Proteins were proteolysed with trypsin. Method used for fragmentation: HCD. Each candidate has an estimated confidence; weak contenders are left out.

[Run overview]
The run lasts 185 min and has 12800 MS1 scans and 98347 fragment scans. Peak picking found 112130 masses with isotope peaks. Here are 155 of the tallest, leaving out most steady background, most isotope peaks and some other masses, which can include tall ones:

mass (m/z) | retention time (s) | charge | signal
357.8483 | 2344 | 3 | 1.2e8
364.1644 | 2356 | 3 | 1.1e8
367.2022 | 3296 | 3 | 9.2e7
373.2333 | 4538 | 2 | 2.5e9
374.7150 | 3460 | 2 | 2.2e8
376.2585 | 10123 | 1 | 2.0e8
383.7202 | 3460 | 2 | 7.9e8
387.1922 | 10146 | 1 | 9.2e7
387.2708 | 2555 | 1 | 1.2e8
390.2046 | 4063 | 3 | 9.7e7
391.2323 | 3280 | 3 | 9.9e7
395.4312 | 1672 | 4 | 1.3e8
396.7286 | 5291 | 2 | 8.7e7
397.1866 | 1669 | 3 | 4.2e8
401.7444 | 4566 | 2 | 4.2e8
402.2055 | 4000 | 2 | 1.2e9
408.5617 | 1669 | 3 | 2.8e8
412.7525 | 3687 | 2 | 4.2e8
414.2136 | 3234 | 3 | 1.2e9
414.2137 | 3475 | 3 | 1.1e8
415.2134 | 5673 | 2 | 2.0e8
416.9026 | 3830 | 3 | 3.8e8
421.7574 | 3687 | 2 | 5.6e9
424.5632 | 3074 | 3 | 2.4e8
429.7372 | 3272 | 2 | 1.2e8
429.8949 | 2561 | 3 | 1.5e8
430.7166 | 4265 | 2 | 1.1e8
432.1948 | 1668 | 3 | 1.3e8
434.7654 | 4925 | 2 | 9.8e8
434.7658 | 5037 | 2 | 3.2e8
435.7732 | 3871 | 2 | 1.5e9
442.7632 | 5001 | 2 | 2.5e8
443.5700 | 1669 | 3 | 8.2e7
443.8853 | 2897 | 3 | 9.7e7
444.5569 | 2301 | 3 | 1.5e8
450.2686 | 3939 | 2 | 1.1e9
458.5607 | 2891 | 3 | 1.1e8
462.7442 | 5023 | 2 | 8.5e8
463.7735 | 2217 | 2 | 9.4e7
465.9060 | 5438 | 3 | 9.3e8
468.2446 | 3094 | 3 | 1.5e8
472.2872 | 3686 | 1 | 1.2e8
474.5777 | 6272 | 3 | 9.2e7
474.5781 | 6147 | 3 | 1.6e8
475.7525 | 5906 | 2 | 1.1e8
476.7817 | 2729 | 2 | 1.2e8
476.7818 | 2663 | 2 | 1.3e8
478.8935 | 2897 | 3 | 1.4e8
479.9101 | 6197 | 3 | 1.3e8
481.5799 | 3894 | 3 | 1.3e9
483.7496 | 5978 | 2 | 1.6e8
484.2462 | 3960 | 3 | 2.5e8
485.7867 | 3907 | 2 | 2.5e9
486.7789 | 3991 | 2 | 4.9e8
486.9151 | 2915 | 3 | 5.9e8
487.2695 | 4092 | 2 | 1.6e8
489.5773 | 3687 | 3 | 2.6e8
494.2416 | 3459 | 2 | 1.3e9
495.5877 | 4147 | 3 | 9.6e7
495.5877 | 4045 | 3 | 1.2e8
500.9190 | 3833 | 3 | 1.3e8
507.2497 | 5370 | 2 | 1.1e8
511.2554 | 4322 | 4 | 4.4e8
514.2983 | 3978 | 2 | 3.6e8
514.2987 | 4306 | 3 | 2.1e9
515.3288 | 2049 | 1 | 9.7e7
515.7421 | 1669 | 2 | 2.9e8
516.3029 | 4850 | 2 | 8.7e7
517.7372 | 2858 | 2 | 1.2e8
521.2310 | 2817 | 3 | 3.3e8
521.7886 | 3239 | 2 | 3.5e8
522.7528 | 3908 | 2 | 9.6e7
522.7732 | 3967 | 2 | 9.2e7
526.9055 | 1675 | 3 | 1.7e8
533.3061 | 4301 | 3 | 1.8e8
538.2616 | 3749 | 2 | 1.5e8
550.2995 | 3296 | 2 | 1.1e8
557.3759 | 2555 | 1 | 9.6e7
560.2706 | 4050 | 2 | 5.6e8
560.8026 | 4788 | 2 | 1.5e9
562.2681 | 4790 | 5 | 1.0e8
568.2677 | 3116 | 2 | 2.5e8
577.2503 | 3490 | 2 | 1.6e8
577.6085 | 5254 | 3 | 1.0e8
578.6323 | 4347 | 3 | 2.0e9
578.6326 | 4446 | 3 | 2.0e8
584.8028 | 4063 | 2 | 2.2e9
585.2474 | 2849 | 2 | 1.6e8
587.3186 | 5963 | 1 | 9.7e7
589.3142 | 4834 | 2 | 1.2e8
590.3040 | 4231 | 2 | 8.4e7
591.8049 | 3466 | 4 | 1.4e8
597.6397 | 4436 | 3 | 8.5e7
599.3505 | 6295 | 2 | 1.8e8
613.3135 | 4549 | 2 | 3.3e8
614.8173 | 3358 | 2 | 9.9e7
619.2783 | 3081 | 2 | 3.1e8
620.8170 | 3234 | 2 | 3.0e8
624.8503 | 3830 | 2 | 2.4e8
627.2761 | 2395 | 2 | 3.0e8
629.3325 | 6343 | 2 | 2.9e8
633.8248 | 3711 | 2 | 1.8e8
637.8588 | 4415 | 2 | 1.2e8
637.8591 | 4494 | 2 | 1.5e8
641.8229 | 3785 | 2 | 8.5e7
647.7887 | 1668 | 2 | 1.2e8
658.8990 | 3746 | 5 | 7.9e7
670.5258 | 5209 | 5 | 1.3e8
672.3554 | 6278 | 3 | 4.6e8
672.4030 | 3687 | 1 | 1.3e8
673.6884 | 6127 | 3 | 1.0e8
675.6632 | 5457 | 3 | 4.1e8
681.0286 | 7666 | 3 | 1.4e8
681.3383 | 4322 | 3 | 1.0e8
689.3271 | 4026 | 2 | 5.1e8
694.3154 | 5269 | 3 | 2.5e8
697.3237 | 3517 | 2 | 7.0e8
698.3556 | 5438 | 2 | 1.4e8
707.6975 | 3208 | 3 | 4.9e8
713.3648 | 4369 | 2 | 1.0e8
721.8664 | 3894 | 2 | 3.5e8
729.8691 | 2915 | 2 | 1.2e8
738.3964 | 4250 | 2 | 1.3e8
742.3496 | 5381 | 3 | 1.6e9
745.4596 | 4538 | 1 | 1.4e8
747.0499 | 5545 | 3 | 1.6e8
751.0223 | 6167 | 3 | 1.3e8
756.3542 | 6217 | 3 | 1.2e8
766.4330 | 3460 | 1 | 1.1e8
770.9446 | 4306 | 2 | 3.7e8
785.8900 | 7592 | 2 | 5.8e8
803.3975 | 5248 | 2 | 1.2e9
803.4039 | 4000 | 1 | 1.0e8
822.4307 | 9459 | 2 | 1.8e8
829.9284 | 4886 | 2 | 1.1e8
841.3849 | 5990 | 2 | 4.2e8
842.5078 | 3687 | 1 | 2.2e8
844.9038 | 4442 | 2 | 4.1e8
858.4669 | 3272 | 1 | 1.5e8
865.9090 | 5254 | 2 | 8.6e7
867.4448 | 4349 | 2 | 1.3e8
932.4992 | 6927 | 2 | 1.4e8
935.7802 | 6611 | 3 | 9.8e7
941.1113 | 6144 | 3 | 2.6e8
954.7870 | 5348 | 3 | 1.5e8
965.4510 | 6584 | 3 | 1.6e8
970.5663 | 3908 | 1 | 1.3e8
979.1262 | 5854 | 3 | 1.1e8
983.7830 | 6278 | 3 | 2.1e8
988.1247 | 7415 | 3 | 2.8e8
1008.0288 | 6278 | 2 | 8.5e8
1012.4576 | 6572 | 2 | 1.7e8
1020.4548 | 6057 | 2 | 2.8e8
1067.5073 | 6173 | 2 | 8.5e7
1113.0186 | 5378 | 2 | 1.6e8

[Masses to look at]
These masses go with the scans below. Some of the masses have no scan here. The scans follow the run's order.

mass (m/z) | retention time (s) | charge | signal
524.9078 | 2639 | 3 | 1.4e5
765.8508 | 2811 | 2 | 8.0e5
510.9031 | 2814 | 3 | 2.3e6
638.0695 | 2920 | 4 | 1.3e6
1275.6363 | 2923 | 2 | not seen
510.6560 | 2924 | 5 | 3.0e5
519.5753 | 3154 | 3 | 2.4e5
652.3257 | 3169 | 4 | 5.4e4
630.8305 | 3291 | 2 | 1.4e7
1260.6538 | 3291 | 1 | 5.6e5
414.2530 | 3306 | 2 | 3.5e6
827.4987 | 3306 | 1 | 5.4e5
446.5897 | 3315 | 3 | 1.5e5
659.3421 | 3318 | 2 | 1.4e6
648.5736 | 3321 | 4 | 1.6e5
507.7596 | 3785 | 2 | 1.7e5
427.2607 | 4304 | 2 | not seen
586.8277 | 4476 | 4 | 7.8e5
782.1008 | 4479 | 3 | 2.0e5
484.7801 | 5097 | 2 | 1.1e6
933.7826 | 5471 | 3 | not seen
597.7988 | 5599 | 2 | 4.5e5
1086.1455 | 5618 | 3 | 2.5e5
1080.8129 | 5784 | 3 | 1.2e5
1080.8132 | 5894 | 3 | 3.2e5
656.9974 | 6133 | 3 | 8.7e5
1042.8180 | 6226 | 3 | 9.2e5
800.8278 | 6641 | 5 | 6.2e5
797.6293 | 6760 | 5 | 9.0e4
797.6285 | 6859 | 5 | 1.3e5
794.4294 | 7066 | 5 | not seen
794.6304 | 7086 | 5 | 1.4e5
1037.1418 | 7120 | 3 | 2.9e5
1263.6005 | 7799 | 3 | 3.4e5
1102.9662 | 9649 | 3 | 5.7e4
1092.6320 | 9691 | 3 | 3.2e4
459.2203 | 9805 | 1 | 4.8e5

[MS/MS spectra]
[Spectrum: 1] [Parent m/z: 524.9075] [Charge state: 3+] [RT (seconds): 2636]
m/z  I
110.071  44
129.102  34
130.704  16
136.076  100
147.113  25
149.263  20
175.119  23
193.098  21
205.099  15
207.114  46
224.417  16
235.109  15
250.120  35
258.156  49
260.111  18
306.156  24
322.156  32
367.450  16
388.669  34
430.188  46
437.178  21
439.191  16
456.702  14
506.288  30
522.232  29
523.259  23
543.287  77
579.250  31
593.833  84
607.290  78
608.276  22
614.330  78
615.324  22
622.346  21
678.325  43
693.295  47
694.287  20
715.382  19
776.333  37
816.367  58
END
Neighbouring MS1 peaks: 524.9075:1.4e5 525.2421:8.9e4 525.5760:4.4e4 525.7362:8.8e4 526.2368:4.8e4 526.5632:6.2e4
Top candidate: [Delta:H(2)C(2)]-AAHSEGNTTAGLDM[Oxidation]R (medium, 75%)
Identified fragments:
175.12,y1
322.16,y2
437.18,y3
607.29,y5
678.33,y6
306.16,b3
522.23,b5
579.25,b6
693.30,b7
258.16,y2-CH4SO
543.29,y5-CH4SO
614.33,y6-CH4SO
776.33,b8-H2O
388.67,b8-H2O++
439.19,b9-H2O++
110.07,Imm-H

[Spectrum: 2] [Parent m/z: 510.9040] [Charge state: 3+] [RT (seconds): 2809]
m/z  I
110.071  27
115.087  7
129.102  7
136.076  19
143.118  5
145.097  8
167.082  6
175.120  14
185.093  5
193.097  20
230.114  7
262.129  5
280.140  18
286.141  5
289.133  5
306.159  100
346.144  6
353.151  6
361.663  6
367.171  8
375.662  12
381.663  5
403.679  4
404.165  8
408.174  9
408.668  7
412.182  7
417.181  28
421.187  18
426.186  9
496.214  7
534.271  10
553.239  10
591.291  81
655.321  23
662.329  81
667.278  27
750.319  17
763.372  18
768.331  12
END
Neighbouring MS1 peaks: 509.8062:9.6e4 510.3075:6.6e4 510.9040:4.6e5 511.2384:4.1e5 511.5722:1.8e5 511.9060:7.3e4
Top candidate: AAHSEGNTTAGLDMR (high, 99%)
Identified fragments:
175.12,y1
306.16,y2
421.19,y3
534.27,y4
591.29,y5
662.33,y6
763.37,y7
280.14,b3
367.17,b4
496.21,b5
553.24,b6
667.28,b7
768.33,b8
289.13,y2-NH3
404.17,y3-NH3
262.13,b3-H2O
750.32,b8-H2O
375.66,b8-H2O++
426.19,b9-H2O++
115.09,a2
230.11,internal-TAG
286.14,internal-GLD
417.18,internal-GLDM
110.07,Imm-H

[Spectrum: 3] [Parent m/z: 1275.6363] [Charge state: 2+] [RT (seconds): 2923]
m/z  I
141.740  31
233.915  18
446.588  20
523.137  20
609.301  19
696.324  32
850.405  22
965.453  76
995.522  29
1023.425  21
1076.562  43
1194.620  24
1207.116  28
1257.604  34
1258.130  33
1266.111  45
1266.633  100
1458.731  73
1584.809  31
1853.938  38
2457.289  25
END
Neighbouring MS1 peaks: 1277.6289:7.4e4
Top candidate: HSSSPLSPGGPTHLTKPTTTSSSER picked at isotope +1 (low, 60%)
Identified fragments:
965.45,y9
1853.94,y18
609.30,b6
696.32,b7
850.41,b9
1584.81,b16
1266.11,prec-H2O++
1266.63,prec-NH3++

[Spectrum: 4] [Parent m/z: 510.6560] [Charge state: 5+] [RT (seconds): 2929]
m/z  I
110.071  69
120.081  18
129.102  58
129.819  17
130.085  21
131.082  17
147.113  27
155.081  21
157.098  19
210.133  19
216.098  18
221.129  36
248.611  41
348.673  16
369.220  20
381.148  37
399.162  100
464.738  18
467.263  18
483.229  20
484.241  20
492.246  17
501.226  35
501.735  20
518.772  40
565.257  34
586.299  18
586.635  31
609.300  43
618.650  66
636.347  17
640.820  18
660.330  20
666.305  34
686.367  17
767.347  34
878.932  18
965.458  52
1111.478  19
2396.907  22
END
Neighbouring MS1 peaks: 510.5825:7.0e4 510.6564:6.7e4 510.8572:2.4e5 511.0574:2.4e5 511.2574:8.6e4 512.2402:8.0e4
Top candidate: HSSSPLSPGGPTHLTKPTTTSSSER (fairly high, 90%)
Identified fragments:
565.26,y5
666.31,y6
767.35,y7
965.46,y9
483.23,y9++
878.93,y17++
586.30,y17+++
618.65,y18+++
399.16,b4
248.61,b5++
609.30,b6
348.67,b7++
381.15,b4-H2O
155.08,internal-PG
110.07,Imm-H
586.64,y17+++ isotope

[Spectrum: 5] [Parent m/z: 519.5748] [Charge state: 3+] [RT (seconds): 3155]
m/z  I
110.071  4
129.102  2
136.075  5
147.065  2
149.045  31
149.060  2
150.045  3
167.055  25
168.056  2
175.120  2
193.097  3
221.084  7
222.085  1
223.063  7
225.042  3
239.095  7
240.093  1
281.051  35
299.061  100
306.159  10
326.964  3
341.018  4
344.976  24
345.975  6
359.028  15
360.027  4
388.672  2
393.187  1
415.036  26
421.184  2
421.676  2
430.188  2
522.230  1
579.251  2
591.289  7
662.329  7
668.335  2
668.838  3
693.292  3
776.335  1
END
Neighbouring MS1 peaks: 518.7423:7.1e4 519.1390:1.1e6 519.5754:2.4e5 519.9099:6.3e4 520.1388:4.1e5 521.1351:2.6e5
Top candidate: [Delta:H(2)C(2)]-AAHSEGNTTAGLDMR (very low, 35%)
Identified fragments:
175.12,y1
421.18,y3
591.29,y5
662.33,y6
306.16,b3
393.19,b4
522.23,b5
579.25,b6
693.29,b7
776.34,b8-H2O
388.67,b8-H2O++
110.07,Imm-H

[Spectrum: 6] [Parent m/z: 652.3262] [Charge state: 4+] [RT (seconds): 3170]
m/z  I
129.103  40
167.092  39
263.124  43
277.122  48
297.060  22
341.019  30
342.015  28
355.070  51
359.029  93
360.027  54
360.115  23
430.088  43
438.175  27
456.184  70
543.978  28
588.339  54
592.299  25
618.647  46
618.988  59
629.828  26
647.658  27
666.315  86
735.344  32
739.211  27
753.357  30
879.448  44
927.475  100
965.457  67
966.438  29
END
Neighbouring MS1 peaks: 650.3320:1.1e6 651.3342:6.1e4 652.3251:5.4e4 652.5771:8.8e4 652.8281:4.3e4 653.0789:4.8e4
Top candidate: [Carbamidomethyl]-HSSSPLSPGGPTHLTKPTTTSSSER (very low, 30%); or H[Carbamidomethyl]SSSPLSPGGPTHLTKPTTTSSSER (very low, 5%)
Too few site-determining ions to place the modification firmly.
Identified fragments for the leading candidate:
965.46,y9
927.48,y18++
618.65,y18+++
456.18,b4
277.12,b5++
666.32,b6
753.36,b7
647.66,b19+++
438.18,b4-H2O
735.34,b7-H2O
167.09,a1
618.99,y18+++ isotope

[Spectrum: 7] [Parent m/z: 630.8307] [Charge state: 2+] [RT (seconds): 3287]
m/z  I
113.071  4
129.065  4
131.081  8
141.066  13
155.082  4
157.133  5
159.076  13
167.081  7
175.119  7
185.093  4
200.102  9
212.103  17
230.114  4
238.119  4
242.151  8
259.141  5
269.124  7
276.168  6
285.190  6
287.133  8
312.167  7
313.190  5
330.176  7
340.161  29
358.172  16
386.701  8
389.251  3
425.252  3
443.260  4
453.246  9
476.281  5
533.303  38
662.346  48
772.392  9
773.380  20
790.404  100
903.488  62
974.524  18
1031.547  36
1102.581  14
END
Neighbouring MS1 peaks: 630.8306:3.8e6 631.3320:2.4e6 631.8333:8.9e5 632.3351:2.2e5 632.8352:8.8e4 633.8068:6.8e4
Top candidate: GTAGAIQEGSITR (high, 99%)
Identified fragments:
175.12,y1
276.17,y2
389.25,y3
476.28,y4
533.30,y5
662.35,y6
790.40,y7
903.49,y8
974.52,y9
1031.55,y10
1102.58,y11
159.08,b2
230.11,b3
287.13,b4
358.17,b5
259.14,y2-NH3
772.39,y7-H2O
773.38,y7-NH3
386.70,y7-H2O++
141.07,b2-H2O
212.10,b3-H2O
269.12,b4-H2O
340.16,b5-H2O
453.25,b6-H2O
131.08,a2
330.18,a5
129.07,internal-AG
200.10,internal-AGA
242.15,internal-IQ

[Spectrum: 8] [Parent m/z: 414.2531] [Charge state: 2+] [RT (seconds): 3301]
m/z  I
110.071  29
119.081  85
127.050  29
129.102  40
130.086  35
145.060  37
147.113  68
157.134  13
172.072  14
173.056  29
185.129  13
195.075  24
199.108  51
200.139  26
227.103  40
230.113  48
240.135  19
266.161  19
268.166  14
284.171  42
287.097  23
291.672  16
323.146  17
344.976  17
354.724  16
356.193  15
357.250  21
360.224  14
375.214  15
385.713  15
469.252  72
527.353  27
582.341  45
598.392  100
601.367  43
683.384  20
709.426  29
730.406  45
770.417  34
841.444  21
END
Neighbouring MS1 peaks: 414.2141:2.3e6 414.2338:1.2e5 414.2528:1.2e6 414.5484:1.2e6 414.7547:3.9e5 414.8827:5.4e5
Top candidate: TQALGPLK (fairly high, 95%)
Identified fragments:
147.11,y1
357.25,y3
527.35,y5
598.39,y6
230.11,b2
129.10,y1-H2O
130.09,y1-NH3
709.43,y7-NH3
268.17,internal-LGP
Probable second peptide in the scan: DGNLASTLGQHK [z=3] - b2 173.06, y2 284.17, b3 287.10, y4 469.25, y6 683.38, y7 770.42

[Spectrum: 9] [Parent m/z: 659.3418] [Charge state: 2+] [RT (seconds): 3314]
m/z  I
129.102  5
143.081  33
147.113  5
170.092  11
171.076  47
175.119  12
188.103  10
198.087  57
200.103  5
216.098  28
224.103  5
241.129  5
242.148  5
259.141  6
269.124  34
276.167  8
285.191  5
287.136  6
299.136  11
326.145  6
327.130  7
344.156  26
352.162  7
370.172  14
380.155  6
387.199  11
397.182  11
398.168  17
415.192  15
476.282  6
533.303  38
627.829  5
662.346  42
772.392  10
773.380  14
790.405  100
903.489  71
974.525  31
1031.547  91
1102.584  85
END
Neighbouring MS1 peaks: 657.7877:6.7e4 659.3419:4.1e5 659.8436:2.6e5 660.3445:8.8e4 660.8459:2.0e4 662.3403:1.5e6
Top candidate: [Carbamidomethyl]-GTAGAIQEGSITR (low, 45%)
Identified fragments:
175.12,y1
276.17,y2
476.28,y4
533.30,y5
662.35,y6
790.41,y7
903.49,y8
974.53,y9
1031.55,y10
1102.58,y11
216.10,b2
287.14,b3
344.16,b4
415.19,b5
772.39,y7-H2O
773.38,y7-NH3
198.09,b2-H2O
269.12,b3-H2O
326.15,b4-H2O
397.18,b5-H2O
188.10,a2
259.14,a3
387.20,a5
200.10,internal-AGA
242.15,internal-IQ

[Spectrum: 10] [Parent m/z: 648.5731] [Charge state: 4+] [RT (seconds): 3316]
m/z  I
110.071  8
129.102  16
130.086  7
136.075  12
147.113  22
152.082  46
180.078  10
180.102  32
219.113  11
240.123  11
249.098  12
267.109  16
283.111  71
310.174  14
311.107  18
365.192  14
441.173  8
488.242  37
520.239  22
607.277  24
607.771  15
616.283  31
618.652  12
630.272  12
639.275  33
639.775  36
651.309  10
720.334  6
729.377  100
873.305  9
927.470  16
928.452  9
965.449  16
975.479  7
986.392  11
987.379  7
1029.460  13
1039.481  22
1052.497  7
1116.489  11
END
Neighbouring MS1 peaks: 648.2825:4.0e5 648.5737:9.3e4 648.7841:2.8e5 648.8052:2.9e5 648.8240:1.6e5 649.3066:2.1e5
Top candidate: [Acetyl]-HSSSPLSPGGPTHLTKPTTTSSSER (very low, 30%)
Identified fragments:
965.45,y9
365.19,y10+++
927.47,y18++
618.65,y18+++
180.08,b1
267.11,b2
441.17,b4
651.31,b6
249.10,b2-H2O
720.33,b7-H2O
152.08,a1
110.07,Imm-H

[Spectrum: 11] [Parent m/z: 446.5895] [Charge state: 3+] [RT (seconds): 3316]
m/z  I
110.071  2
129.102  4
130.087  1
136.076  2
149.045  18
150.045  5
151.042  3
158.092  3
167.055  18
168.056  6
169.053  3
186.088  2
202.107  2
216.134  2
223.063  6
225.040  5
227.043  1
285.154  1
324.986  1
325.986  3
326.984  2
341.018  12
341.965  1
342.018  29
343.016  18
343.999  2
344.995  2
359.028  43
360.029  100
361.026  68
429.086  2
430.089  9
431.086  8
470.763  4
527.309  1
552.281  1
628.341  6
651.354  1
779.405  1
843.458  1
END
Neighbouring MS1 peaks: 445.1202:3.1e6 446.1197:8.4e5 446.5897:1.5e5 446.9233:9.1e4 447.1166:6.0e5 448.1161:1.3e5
Top candidate: NAVLPSKPLQDR (fairly high, 90%)
Identified fragments:
628.34,y5
843.46,y7
470.76,y8++
527.31,y9++
186.09,b2
285.15,b3
158.09,a2

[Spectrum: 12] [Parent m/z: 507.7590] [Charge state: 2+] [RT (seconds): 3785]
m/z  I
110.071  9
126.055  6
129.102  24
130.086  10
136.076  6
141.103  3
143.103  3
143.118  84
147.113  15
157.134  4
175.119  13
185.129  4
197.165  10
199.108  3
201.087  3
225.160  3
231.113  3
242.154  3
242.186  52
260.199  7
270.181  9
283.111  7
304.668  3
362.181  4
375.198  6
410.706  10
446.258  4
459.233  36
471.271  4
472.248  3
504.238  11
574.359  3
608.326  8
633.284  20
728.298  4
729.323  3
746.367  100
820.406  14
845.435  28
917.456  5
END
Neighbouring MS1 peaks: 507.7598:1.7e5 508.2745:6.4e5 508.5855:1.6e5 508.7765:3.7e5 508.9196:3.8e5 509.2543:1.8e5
Top candidate: PPPDHGAPAR (high, 99%)
Identified fragments:
175.12,y1
471.27,y5
608.33,y6
304.67,y6++
362.18,y7++
820.41,y8
410.71,y8++
917.46,y9
459.23,y9++
110.07,Imm-H

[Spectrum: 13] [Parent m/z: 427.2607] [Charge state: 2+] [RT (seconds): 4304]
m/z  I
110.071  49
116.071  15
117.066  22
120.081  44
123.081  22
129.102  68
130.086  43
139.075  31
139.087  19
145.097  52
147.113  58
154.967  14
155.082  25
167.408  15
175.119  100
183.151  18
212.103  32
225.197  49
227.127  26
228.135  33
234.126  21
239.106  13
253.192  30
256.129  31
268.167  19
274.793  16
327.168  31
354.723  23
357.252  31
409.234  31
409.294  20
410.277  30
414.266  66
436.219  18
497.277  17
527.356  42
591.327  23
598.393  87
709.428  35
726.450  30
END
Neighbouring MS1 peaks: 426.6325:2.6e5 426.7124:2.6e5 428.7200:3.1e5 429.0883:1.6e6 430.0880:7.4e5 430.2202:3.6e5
Against scan 8, the neutral mass is about 26.02 Da heavier. The peaks in common include that scan's y1, y3, y5 and y6. Shifted by that mass: scan 8's b2 to 256.13.
Top candidate: [Delta:H(2)C(2)]-TQALGPLK (medium, 80%)
Identified fragments:
147.11,y1
357.25,y3
414.27,y4
527.36,y5
598.39,y6
726.45,y7
256.13,b2
327.17,b3
497.28,b5
129.10,y1-H2O
130.09,y1-NH3
709.43,y7-NH3
239.11,b2-NH3
228.14,a2
268.17,internal-LGP

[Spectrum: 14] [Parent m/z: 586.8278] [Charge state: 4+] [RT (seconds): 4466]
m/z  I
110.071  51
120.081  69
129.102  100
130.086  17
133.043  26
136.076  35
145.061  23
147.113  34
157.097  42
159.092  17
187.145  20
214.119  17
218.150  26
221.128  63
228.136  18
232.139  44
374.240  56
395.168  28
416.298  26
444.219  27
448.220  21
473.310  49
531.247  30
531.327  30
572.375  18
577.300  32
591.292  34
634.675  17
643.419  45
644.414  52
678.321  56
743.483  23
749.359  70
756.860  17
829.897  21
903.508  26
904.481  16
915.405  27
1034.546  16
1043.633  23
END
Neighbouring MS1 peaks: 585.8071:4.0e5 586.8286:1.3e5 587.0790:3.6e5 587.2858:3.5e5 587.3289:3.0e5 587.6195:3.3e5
Top candidate: GSTTINKEEVNKGPFVAVVGVAK (fairly high, 90%)
Identified fragments:
147.11,y1
218.15,y2
374.24,y4
473.31,y5
572.38,y6
643.42,y7
1043.63,y11
145.06,b2
129.10,y1-H2O
130.09,y1-NH3
228.14,internal-GVA
120.08,Imm-F

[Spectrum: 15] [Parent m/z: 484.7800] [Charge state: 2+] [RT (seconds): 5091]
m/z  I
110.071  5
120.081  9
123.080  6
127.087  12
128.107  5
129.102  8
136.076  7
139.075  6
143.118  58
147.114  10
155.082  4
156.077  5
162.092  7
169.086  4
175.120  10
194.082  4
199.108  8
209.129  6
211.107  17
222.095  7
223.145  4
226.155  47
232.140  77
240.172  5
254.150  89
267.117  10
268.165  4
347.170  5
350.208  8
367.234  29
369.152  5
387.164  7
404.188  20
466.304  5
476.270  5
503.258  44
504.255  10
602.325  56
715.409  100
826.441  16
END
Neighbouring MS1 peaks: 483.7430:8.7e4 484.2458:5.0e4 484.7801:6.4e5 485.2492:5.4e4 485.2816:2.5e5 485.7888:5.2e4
Top candidate: [Delta:H(2)C(2)]-VQLVVGDGR (fairly high, 90%)
Identified fragments:
175.12,y1
232.14,y2
347.17,y3
404.19,y4
503.26,y5
602.33,y6
715.41,y7
254.15,b2
367.23,b3
466.30,b4
387.16,y4-NH3
194.08,y4-NH3++
826.44,y8-NH3
350.21,b3-NH3
226.16,a2
476.27,prec-NH3++

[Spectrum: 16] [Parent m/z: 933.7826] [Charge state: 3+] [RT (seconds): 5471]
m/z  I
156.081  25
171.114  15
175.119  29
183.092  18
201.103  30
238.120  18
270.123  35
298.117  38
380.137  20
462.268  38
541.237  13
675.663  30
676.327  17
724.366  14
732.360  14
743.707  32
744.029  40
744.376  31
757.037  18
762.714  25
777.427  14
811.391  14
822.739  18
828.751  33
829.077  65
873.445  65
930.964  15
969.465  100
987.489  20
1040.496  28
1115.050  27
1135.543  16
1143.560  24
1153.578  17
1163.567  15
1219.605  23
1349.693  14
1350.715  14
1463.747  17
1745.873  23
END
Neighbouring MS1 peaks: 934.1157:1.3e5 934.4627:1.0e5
Top candidate: WSPTGPATSNPNSSIM[Oxidation]LASASFDSTVR picked at isotope +2 (medium, 80%)
Identified fragments:
175.12,y1
462.27,y4
724.37,y6
811.39,y7
969.47,y9
1040.50,y10
1153.58,y11
1163.57,y23++

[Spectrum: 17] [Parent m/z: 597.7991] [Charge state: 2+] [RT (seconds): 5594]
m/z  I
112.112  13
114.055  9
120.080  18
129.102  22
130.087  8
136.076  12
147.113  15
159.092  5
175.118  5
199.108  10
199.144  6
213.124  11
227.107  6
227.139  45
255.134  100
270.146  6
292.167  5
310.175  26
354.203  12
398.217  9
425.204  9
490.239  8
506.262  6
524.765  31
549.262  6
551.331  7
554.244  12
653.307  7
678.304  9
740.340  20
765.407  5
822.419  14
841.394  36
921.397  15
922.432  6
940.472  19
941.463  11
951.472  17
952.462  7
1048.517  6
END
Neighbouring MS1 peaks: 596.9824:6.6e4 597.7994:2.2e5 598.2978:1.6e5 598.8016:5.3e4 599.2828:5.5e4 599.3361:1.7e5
Top candidate: [Delta:H(2)C(2)]-LDVTSVEDYK (fairly high, 85%)
Identified fragments:
147.11,y1
310.18,y2
425.20,y3
554.24,y4
653.31,y5
740.34,y6
841.39,y7
940.47,y8
255.13,b2
354.20,b3
129.10,y1-H2O
130.09,y1-NH3
292.17,y2-H2O
112.11,a1
227.14,a2
136.08,Imm-Y

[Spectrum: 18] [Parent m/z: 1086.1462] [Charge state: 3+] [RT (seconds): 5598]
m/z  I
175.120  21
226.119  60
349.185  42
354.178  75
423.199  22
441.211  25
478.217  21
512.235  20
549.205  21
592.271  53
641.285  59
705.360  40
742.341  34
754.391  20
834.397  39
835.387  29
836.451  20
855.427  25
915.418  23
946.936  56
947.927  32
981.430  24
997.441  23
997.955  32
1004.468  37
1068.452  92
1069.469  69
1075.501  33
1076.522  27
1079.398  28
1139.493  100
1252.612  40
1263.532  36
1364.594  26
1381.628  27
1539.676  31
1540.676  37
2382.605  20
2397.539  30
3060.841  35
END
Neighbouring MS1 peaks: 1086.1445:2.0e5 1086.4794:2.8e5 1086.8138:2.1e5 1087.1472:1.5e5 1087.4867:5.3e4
Top candidate: SM[Oxidation]ANEANSEEAITPQQSAELASM[Oxidation]ELNESSR (high, 99%)
Identified fragments:
175.12,y1
349.19,y3
478.22,y4
592.27,y5
705.36,y6
834.40,y7
981.43,y8
1068.45,y9
1139.49,y10
1381.63,y12
1539.68,y14
946.94,y17++
997.44,y18++
549.21,b5
1079.40,b10
1263.53,b12
1004.47,y9-CH4SO
1075.50,y10-CH4SO
1364.59,y12-NH3
226.12,internal-PQ
354.18,internal-PQQ
441.21,internal-PQQS
1540.68,y14 isotope

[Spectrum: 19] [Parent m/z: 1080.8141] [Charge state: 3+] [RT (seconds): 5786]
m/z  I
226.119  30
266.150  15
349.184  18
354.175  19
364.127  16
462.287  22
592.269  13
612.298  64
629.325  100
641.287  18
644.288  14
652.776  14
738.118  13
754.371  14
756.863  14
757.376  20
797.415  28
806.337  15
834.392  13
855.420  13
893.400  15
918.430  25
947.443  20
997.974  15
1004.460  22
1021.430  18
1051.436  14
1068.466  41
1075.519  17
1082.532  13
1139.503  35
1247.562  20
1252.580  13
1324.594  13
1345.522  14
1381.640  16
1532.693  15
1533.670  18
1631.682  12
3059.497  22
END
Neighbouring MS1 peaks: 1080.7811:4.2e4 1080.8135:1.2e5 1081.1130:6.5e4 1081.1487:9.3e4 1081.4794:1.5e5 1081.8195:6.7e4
Relative to scan 18, this peptide measures about 16.00 Da lighter. Recurring here: that scan's y3, y5, y7, y9, y10 and y12.
Top candidate: SMANEANSEEAITPQQSAELASM[Oxidation]ELNESSR (low, 60%)
Identified fragments:
349.18,y3
592.27,y5
834.39,y7
1068.47,y9
1139.50,y10
1252.58,y11
1381.64,y12
1004.46,y9-CH4SO
1051.44,y9-NH3

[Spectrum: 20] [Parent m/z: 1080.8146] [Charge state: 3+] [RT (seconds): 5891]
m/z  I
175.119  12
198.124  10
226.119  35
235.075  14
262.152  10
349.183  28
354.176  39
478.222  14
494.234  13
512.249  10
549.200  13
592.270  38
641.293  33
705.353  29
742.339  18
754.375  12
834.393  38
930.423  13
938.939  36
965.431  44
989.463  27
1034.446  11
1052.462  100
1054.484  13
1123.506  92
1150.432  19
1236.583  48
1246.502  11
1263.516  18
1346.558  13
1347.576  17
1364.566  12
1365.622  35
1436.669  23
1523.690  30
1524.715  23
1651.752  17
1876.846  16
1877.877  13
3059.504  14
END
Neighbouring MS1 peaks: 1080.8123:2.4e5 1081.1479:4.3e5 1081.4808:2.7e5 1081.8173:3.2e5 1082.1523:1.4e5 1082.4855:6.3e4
Relative to scan 18, this peptide measures about 15.99 Da lighter. Shared peaks include scan 18's b5, b12, y1, y3, y4, y5, y6 and y7. Moved by the same mass: that scan's y8 to 965.43, y9 to 1052.46, y10 to 1123.51, y12 to 1365.62, y14 to 1523.69.
Top candidate: SM[Oxidation]ANEANSEEAITPQQSAELASMELNESSR (high, 99%)
Identified fragments:
175.12,y1
262.15,y2
349.18,y3
478.22,y4
592.27,y5
705.35,y6
834.39,y7
965.43,y8
1052.46,y9
1123.51,y10
1236.58,y11
1365.62,y12
1436.67,y13
1523.69,y14
1651.75,y15
938.94,y17++
989.46,y18++
235.08,b2
549.20,b5
1150.43,b11
1263.52,b12
1364.57,b13
1034.45,y9-H2O
930.42,y17-NH3++
1246.50,b12-NH3
1346.56,b13-H2O
198.12,internal-PQ-CO
226.12,internal-PQ
354.18,internal-PQQ
512.25,internal-PQQSA
641.29,internal-PQQSAE

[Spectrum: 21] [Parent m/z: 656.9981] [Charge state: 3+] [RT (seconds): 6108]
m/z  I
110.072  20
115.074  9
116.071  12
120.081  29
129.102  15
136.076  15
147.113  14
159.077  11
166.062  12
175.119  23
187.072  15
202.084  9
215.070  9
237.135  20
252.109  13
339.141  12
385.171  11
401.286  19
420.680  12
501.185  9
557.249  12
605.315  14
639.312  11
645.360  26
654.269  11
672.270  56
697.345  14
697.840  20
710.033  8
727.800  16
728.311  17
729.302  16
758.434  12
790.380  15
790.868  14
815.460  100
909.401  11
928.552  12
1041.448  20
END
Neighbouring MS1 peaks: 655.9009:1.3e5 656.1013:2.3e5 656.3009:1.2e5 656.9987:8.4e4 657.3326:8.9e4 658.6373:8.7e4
Top candidate: [Carbamidomethyl]-GHSFADPASNLGLEDIIR (medium, 65%); or GH[Carbamidomethyl]SFADPASNLGLEDIIR (very low, 10%)
Too few site-determining ions to place the modification firmly.
Identified fragments for the leading candidate:
175.12,y1
401.29,y3
645.36,y5
758.43,y6
815.46,y7
928.55,y8
252.11,b2
339.14,b3
557.25,b5
672.27,b6
385.17,b7++
420.68,b8++
1041.45,b10
654.27,b6-H2O
909.40,b9-H2O
159.08,internal-AS
187.07,internal-AD
202.08,internal-SN
110.07,Imm-H
120.08,Imm-F

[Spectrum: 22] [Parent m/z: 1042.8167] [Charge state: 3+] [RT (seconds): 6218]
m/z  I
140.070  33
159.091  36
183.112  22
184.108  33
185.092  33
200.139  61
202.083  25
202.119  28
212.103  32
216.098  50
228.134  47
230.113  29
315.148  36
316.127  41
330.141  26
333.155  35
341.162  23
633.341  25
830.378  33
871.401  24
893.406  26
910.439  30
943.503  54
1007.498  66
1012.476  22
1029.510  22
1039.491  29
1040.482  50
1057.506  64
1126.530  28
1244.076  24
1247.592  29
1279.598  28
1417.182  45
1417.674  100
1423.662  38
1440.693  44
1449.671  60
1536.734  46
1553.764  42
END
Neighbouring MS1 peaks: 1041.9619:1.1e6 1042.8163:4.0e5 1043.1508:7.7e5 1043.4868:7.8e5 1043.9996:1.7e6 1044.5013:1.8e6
Top candidate: QTPGWAWEDRPSSTGSTQFPYNPLTM[Oxidation]R (low, 60%)
Identified fragments:
212.10,y3++
633.34,y5
910.44,y7
1007.50,y8
230.11,b2
893.41,y7-NH3
943.50,y8-CH4SO
202.12,a2
159.09,Imm-W

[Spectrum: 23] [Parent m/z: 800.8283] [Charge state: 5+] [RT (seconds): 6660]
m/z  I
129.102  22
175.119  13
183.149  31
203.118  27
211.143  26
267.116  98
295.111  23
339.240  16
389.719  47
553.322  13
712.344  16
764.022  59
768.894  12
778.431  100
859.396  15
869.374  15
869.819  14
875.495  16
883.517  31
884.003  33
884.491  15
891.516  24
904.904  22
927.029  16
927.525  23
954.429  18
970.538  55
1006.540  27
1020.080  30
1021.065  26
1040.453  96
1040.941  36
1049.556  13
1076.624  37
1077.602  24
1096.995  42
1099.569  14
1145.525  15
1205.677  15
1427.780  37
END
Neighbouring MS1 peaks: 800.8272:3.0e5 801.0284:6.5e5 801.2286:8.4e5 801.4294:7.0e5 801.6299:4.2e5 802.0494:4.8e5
Top candidate: M[Oxidation]FPM[Oxidation]DSKPSLLNPTGSILVSSPLKPNPLDLPQLQHR (fairly high, 90%)
Identified fragments:
175.12,y1
553.32,y4
778.43,y6
389.72,y6++
891.52,y7
1006.54,y8
1427.78,y12
883.52,y15++
927.03,y16++
970.54,y17++
1020.08,y18++
1076.62,y19++
869.82,y24+++
295.11,b2
859.40,b16-H2O++
267.12,a2
183.15,internal-PL-CO
211.14,internal-PL
339.24,internal-PLK
927.53,y16++ isotope

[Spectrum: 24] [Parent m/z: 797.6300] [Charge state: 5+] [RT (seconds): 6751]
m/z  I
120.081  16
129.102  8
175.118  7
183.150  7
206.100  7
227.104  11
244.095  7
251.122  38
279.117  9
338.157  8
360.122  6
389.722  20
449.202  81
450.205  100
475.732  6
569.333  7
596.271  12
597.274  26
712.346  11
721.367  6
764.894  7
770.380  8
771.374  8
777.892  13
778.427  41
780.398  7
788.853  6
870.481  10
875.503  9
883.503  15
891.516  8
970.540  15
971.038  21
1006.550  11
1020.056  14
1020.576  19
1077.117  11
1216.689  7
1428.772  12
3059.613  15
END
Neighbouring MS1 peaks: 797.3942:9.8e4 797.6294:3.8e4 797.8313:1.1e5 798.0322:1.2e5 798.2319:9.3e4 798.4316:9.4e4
Against scan 23, this peptide measures about 15.99 Da lighter. Recurring here: that scan's y1, y6, y6++, y7, y8, y15++, y17++ and y18++. Shifted by that mass: that scan's b2 to 279.12.
Top candidate: MFPM[Oxidation]DSKPSLLNPTGSILVSSPLKPNPLDLPQLQHR (fairly high, 85%); or M[Oxidation]FPMDSKPSLLNPTGSILVSSPLKPNPLDLPQLQHR (very low, 5%)
Too few site-determining ions to place the modification firmly.
Identified fragments for the leading candidate:
175.12,y1
778.43,y6
389.72,y6++
891.52,y7
1006.55,y8
1216.69,y10
883.50,y15++
970.54,y17++
1020.06,y18++
279.12,b2
251.12,a2
360.12,internal-PM[Oxidation]D
569.33,internal-PTGSIL
120.08,Imm-F
971.04,y17++ isotope

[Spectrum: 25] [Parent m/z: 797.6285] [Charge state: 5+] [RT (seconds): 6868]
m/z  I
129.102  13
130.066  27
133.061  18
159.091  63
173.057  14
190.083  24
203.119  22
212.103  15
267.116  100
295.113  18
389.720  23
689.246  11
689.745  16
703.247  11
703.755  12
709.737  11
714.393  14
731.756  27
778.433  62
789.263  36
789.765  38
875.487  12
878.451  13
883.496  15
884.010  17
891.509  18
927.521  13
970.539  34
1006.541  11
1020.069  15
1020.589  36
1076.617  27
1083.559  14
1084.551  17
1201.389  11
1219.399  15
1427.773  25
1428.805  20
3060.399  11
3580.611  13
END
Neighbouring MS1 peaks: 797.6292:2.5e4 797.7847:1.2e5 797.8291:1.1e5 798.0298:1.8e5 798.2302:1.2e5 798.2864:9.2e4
Same precursor as scan 24, but 2 min later. A modification may sit on another residue here, which would move the fragments between the two sites. Recurring here: that scan's y6, y6++, y7, y8, y15++, y17++ and y18++.
Top candidate: M[Oxidation]FPMDSKPSLLNPTGSILVSSPLKPNPLDLPQLQHR (fairly high, 85%); or MFPM[Oxidation]DSKPSLLNPTGSILVSSPLKPNPLDLPQLQHR (very low, 5%)
Too few site-determining ions to place the modification firmly.
Identified fragments for the leading candidate:
778.43,y6
389.72,y6++
891.51,y7
1006.54,y8
1427.77,y12
714.39,y12++
883.50,y15++
970.54,y17++
1020.07,y18++
1076.62,y19++
295.11,b2
267.12,a2

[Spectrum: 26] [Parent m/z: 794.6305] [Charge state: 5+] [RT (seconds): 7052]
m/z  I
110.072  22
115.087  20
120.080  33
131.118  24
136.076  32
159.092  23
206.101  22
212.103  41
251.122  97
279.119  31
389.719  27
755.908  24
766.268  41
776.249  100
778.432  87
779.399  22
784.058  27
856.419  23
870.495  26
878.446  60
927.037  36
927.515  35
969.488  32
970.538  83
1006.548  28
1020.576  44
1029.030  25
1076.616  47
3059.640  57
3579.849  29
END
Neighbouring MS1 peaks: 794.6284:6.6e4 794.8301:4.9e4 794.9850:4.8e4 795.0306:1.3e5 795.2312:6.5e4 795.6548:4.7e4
Top candidate: MFPMDSKPSLLNPTGSILVSSPLKPNPLDLPQLQHR picked at isotope +1 (low, 60%)
Identified fragments:
778.43,y6
389.72,y6++
1006.55,y8
970.54,y17++
1076.62,y19++
279.12,b2
251.12,a2
212.10,internal-NP
110.07,Imm-H
120.08,Imm-F

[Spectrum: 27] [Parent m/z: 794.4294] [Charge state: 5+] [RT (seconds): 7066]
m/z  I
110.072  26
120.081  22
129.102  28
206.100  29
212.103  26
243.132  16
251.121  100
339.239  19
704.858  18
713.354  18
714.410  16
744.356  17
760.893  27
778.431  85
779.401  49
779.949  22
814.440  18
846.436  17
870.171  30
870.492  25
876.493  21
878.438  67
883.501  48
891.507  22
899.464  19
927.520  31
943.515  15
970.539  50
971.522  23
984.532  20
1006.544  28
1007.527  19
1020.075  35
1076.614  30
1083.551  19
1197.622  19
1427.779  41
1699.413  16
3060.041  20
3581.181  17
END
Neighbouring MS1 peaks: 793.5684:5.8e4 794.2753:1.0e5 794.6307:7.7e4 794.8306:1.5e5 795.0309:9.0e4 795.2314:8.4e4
Relative to scan 25, this peptide measures about 16.00 Da lighter. Shared peaks include scan 25's y6, y7, y8, y12, y15++, y17++, y18++ and y19++.
Top candidate: MFPMDSKPSLLNPTGSILVSSPLKPNPLDLPQLQHR (low, 60%)
Identified fragments:
778.43,y6
891.51,y7
1006.54,y8
1427.78,y12
883.50,y15++
970.54,y17++
1020.08,y18++
1076.61,y19++
1699.41,b32-H2O++
251.12,a2
212.10,internal-NP
339.24,internal-PLK
110.07,Imm-H
120.08,Imm-F

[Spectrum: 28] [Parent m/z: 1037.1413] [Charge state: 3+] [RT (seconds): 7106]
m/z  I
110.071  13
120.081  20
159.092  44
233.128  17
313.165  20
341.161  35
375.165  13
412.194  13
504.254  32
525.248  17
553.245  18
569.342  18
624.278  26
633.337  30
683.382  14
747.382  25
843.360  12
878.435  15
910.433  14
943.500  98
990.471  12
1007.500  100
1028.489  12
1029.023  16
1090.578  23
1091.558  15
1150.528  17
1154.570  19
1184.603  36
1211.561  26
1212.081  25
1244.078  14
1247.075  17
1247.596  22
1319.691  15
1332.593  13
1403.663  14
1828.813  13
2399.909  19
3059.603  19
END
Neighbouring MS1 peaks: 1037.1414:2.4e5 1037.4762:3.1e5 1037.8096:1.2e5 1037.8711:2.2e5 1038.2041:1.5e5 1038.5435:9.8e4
Top candidate: [Gln->pyro-Glu]-QTPGWAWEDRPSSTGSTQFPYNPLTM[Oxidation]R (fairly high, 90%)
Identified fragments:
633.34,y5
747.38,y6
910.43,y7
1007.50,y8
504.25,y8++
1154.57,y9
1028.49,y18++
1150.53,y20++
553.25,b5
624.28,b6
569.34,y5-CH4SO
683.38,y6-CH4SO
943.50,y8-CH4SO
990.47,y8-NH3
525.25,a5
341.16,internal-PGW
375.17,internal-PYN
120.08,Imm-F
159.09,Imm-W

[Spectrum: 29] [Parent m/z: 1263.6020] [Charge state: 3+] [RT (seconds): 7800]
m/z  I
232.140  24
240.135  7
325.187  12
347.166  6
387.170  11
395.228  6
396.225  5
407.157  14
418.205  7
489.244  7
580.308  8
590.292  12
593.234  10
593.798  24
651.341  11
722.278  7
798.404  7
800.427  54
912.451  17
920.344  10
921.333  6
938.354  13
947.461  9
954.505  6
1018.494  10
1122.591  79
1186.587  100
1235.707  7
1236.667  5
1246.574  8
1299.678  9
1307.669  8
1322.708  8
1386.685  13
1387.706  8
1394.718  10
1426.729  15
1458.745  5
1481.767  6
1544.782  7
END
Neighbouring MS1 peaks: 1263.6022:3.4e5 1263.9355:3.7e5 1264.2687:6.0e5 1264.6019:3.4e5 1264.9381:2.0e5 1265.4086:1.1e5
Top candidate: YDQWEESPPLSANAFNPLNASASLPAAM[Oxidation]PITAADGR (fairly high, 90%)
Identified fragments:
232.14,y2
347.17,y3
418.21,y4
489.24,y5
590.29,y6
800.43,y8
947.46,y9
1018.49,y10
1186.59,y12
593.80,y12++
1299.68,y13
1386.69,y14
1544.78,y16
407.16,b3
593.23,b4
722.28,b5
938.35,b7
954.51,y10-CH4SO
1122.59,y12-CH4SO
1322.71,y14-CH4SO
920.34,b7-H2O
921.33,b7-NH3
240.14,internal-PAA
325.19,internal-NPL
387.17,internal-PAAM[Oxidation]
395.23,internal-SPPL
396.23,internal-PLNA
580.31,internal-PPLSAN

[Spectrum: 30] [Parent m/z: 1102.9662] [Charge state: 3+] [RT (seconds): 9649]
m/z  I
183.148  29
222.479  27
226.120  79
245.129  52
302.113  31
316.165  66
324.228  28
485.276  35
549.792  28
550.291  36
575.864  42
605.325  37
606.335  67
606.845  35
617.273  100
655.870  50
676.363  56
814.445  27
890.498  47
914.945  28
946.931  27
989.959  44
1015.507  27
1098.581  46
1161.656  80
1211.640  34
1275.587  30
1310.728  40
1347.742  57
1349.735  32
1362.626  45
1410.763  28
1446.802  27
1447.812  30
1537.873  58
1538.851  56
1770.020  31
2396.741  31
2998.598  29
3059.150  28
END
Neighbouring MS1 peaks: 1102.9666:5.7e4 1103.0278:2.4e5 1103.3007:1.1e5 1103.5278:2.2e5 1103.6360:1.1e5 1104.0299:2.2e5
Top candidate: [Carbamidomethyl]-KGGISNILEELVVQPLLVSVSALTLATETVR (very low, 20%); or K[Carbamidomethyl]GGISNILEELVVQPLLVSVSALTLATETVR (very low, 5%)
Too few site-determining ions to place the modification firmly.
Identified fragments for the leading candidate:
605.33,y5
676.36,y6
890.50,y8
1161.66,y11
1347.74,y13
1446.80,y14
1770.02,y17
1447.81,y27++
485.28,b9++
1098.58,b10
549.79,b10++
1211.64,b11
606.34,b11++
1310.73,b12
655.87,b12++
1537.87,b14
226.12,b2-NH3
324.23,internal-PLL
550.29,b10++ isotope

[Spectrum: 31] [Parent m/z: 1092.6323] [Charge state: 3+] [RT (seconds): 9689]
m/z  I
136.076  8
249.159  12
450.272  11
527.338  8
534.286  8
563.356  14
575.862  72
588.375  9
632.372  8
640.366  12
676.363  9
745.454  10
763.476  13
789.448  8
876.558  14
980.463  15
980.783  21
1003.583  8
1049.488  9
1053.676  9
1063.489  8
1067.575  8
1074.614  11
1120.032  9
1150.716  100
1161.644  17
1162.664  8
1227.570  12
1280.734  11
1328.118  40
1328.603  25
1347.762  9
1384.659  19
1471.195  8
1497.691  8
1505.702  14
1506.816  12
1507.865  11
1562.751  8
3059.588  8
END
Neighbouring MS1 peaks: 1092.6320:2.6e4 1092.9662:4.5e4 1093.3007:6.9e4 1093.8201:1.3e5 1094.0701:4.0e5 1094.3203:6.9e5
Top candidate: [Delta:H(2)C(2)]-KGGISNILEELVVQPLLVSVSALTLATETVR (very low, 30%)
Identified fragments:
676.36,y6
789.45,y7
1003.58,y9
1074.61,y10
1161.64,y11
1347.76,y13
1067.58,b10
534.29,b10++
640.37,b12++

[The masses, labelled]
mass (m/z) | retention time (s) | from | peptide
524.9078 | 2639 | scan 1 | [Delta:H(2)C(2)]-AAHSEGNTTAGLDM[Oxidation]R (uncertain)
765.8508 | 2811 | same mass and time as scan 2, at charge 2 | AAHSEGNTTAGLDMR
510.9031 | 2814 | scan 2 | AAHSEGNTTAGLDMR
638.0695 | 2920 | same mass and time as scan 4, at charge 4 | HSSSPLSPGGPTHLTKPTTTSSSER
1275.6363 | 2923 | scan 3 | HSSSPLSPGGPTHLTKPTTTSSSER picked at isotope +1 (uncertain)
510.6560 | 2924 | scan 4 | HSSSPLSPGGPTHLTKPTTTSSSER
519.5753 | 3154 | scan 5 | [Delta:H(2)C(2)]-AAHSEGNTTAGLDMR (only a guess)
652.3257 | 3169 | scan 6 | [Carbamidomethyl]-HSSSPLSPGGPTHLTKPTTTSSSER (only a guess)
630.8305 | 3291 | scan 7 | GTAGAIQEGSITR
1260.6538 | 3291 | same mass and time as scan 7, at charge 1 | GTAGAIQEGSITR
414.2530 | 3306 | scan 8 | TQALGPLK
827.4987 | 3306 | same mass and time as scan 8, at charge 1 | TQALGPLK
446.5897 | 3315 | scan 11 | NAVLPSKPLQDR
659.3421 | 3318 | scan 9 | [Carbamidomethyl]-GTAGAIQEGSITR (only a guess)
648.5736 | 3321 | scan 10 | [Acetyl]-HSSSPLSPGGPTHLTKPTTTSSSER (only a guess)
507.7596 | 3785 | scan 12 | PPPDHGAPAR
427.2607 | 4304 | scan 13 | [Delta:H(2)C(2)]-TQALGPLK (uncertain)
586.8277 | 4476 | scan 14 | GSTTINKEEVNKGPFVAVVGVAK
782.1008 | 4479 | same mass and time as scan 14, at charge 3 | GSTTINKEEVNKGPFVAVVGVAK
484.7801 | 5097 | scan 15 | [Delta:H(2)C(2)]-VQLVVGDGR
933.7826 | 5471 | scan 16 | WSPTGPATSNPNSSIM[Oxidation]LASASFDSTVR picked at isotope +2 (uncertain)
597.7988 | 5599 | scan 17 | [Delta:H(2)C(2)]-LDVTSVEDYK
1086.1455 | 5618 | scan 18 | SM[Oxidation]ANEANSEEAITPQQSAELASM[Oxidation]ELNESSR
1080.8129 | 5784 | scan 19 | SMANEANSEEAITPQQSAELASM[Oxidation]ELNESSR (uncertain)
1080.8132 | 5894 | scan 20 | SM[Oxidation]ANEANSEEAITPQQSAELASMELNESSR
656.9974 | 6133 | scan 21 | [Carbamidomethyl]-GHSFADPASNLGLEDIIR (uncertain)
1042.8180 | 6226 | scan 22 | QTPGWAWEDRPSSTGSTQFPYNPLTM[Oxidation]R (uncertain)
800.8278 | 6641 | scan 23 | M[Oxidation]FPM[Oxidation]DSKPSLLNPTGSILVSSPLKPNPLDLPQLQHR
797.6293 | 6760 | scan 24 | MFPM[Oxidation]DSKPSLLNPTGSILVSSPLKPNPLDLPQLQHR (site uncertain)
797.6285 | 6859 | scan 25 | M[Oxidation]FPMDSKPSLLNPTGSILVSSPLKPNPLDLPQLQHR (site uncertain)
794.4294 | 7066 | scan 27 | MFPMDSKPSLLNPTGSILVSSPLKPNPLDLPQLQHR (uncertain)
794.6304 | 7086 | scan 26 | MFPMDSKPSLLNPTGSILVSSPLKPNPLDLPQLQHR picked at isotope +1 (uncertain)
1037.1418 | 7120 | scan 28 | [Gln->pyro-Glu]-QTPGWAWEDRPSSTGSTQFPYNPLTM[Oxidation]R
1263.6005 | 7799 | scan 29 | YDQWEESPPLSANAFNPLNASASLPAAM[Oxidation]PITAADGR
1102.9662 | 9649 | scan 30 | [Carbamidomethyl]-KGGISNILEELVVQPLLVSVSALTLATETVR (only a guess)
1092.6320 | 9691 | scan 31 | [Delta:H(2)C(2)]-KGGISNILEELVVQPLLVSVSALTLATETVR (only a guess)
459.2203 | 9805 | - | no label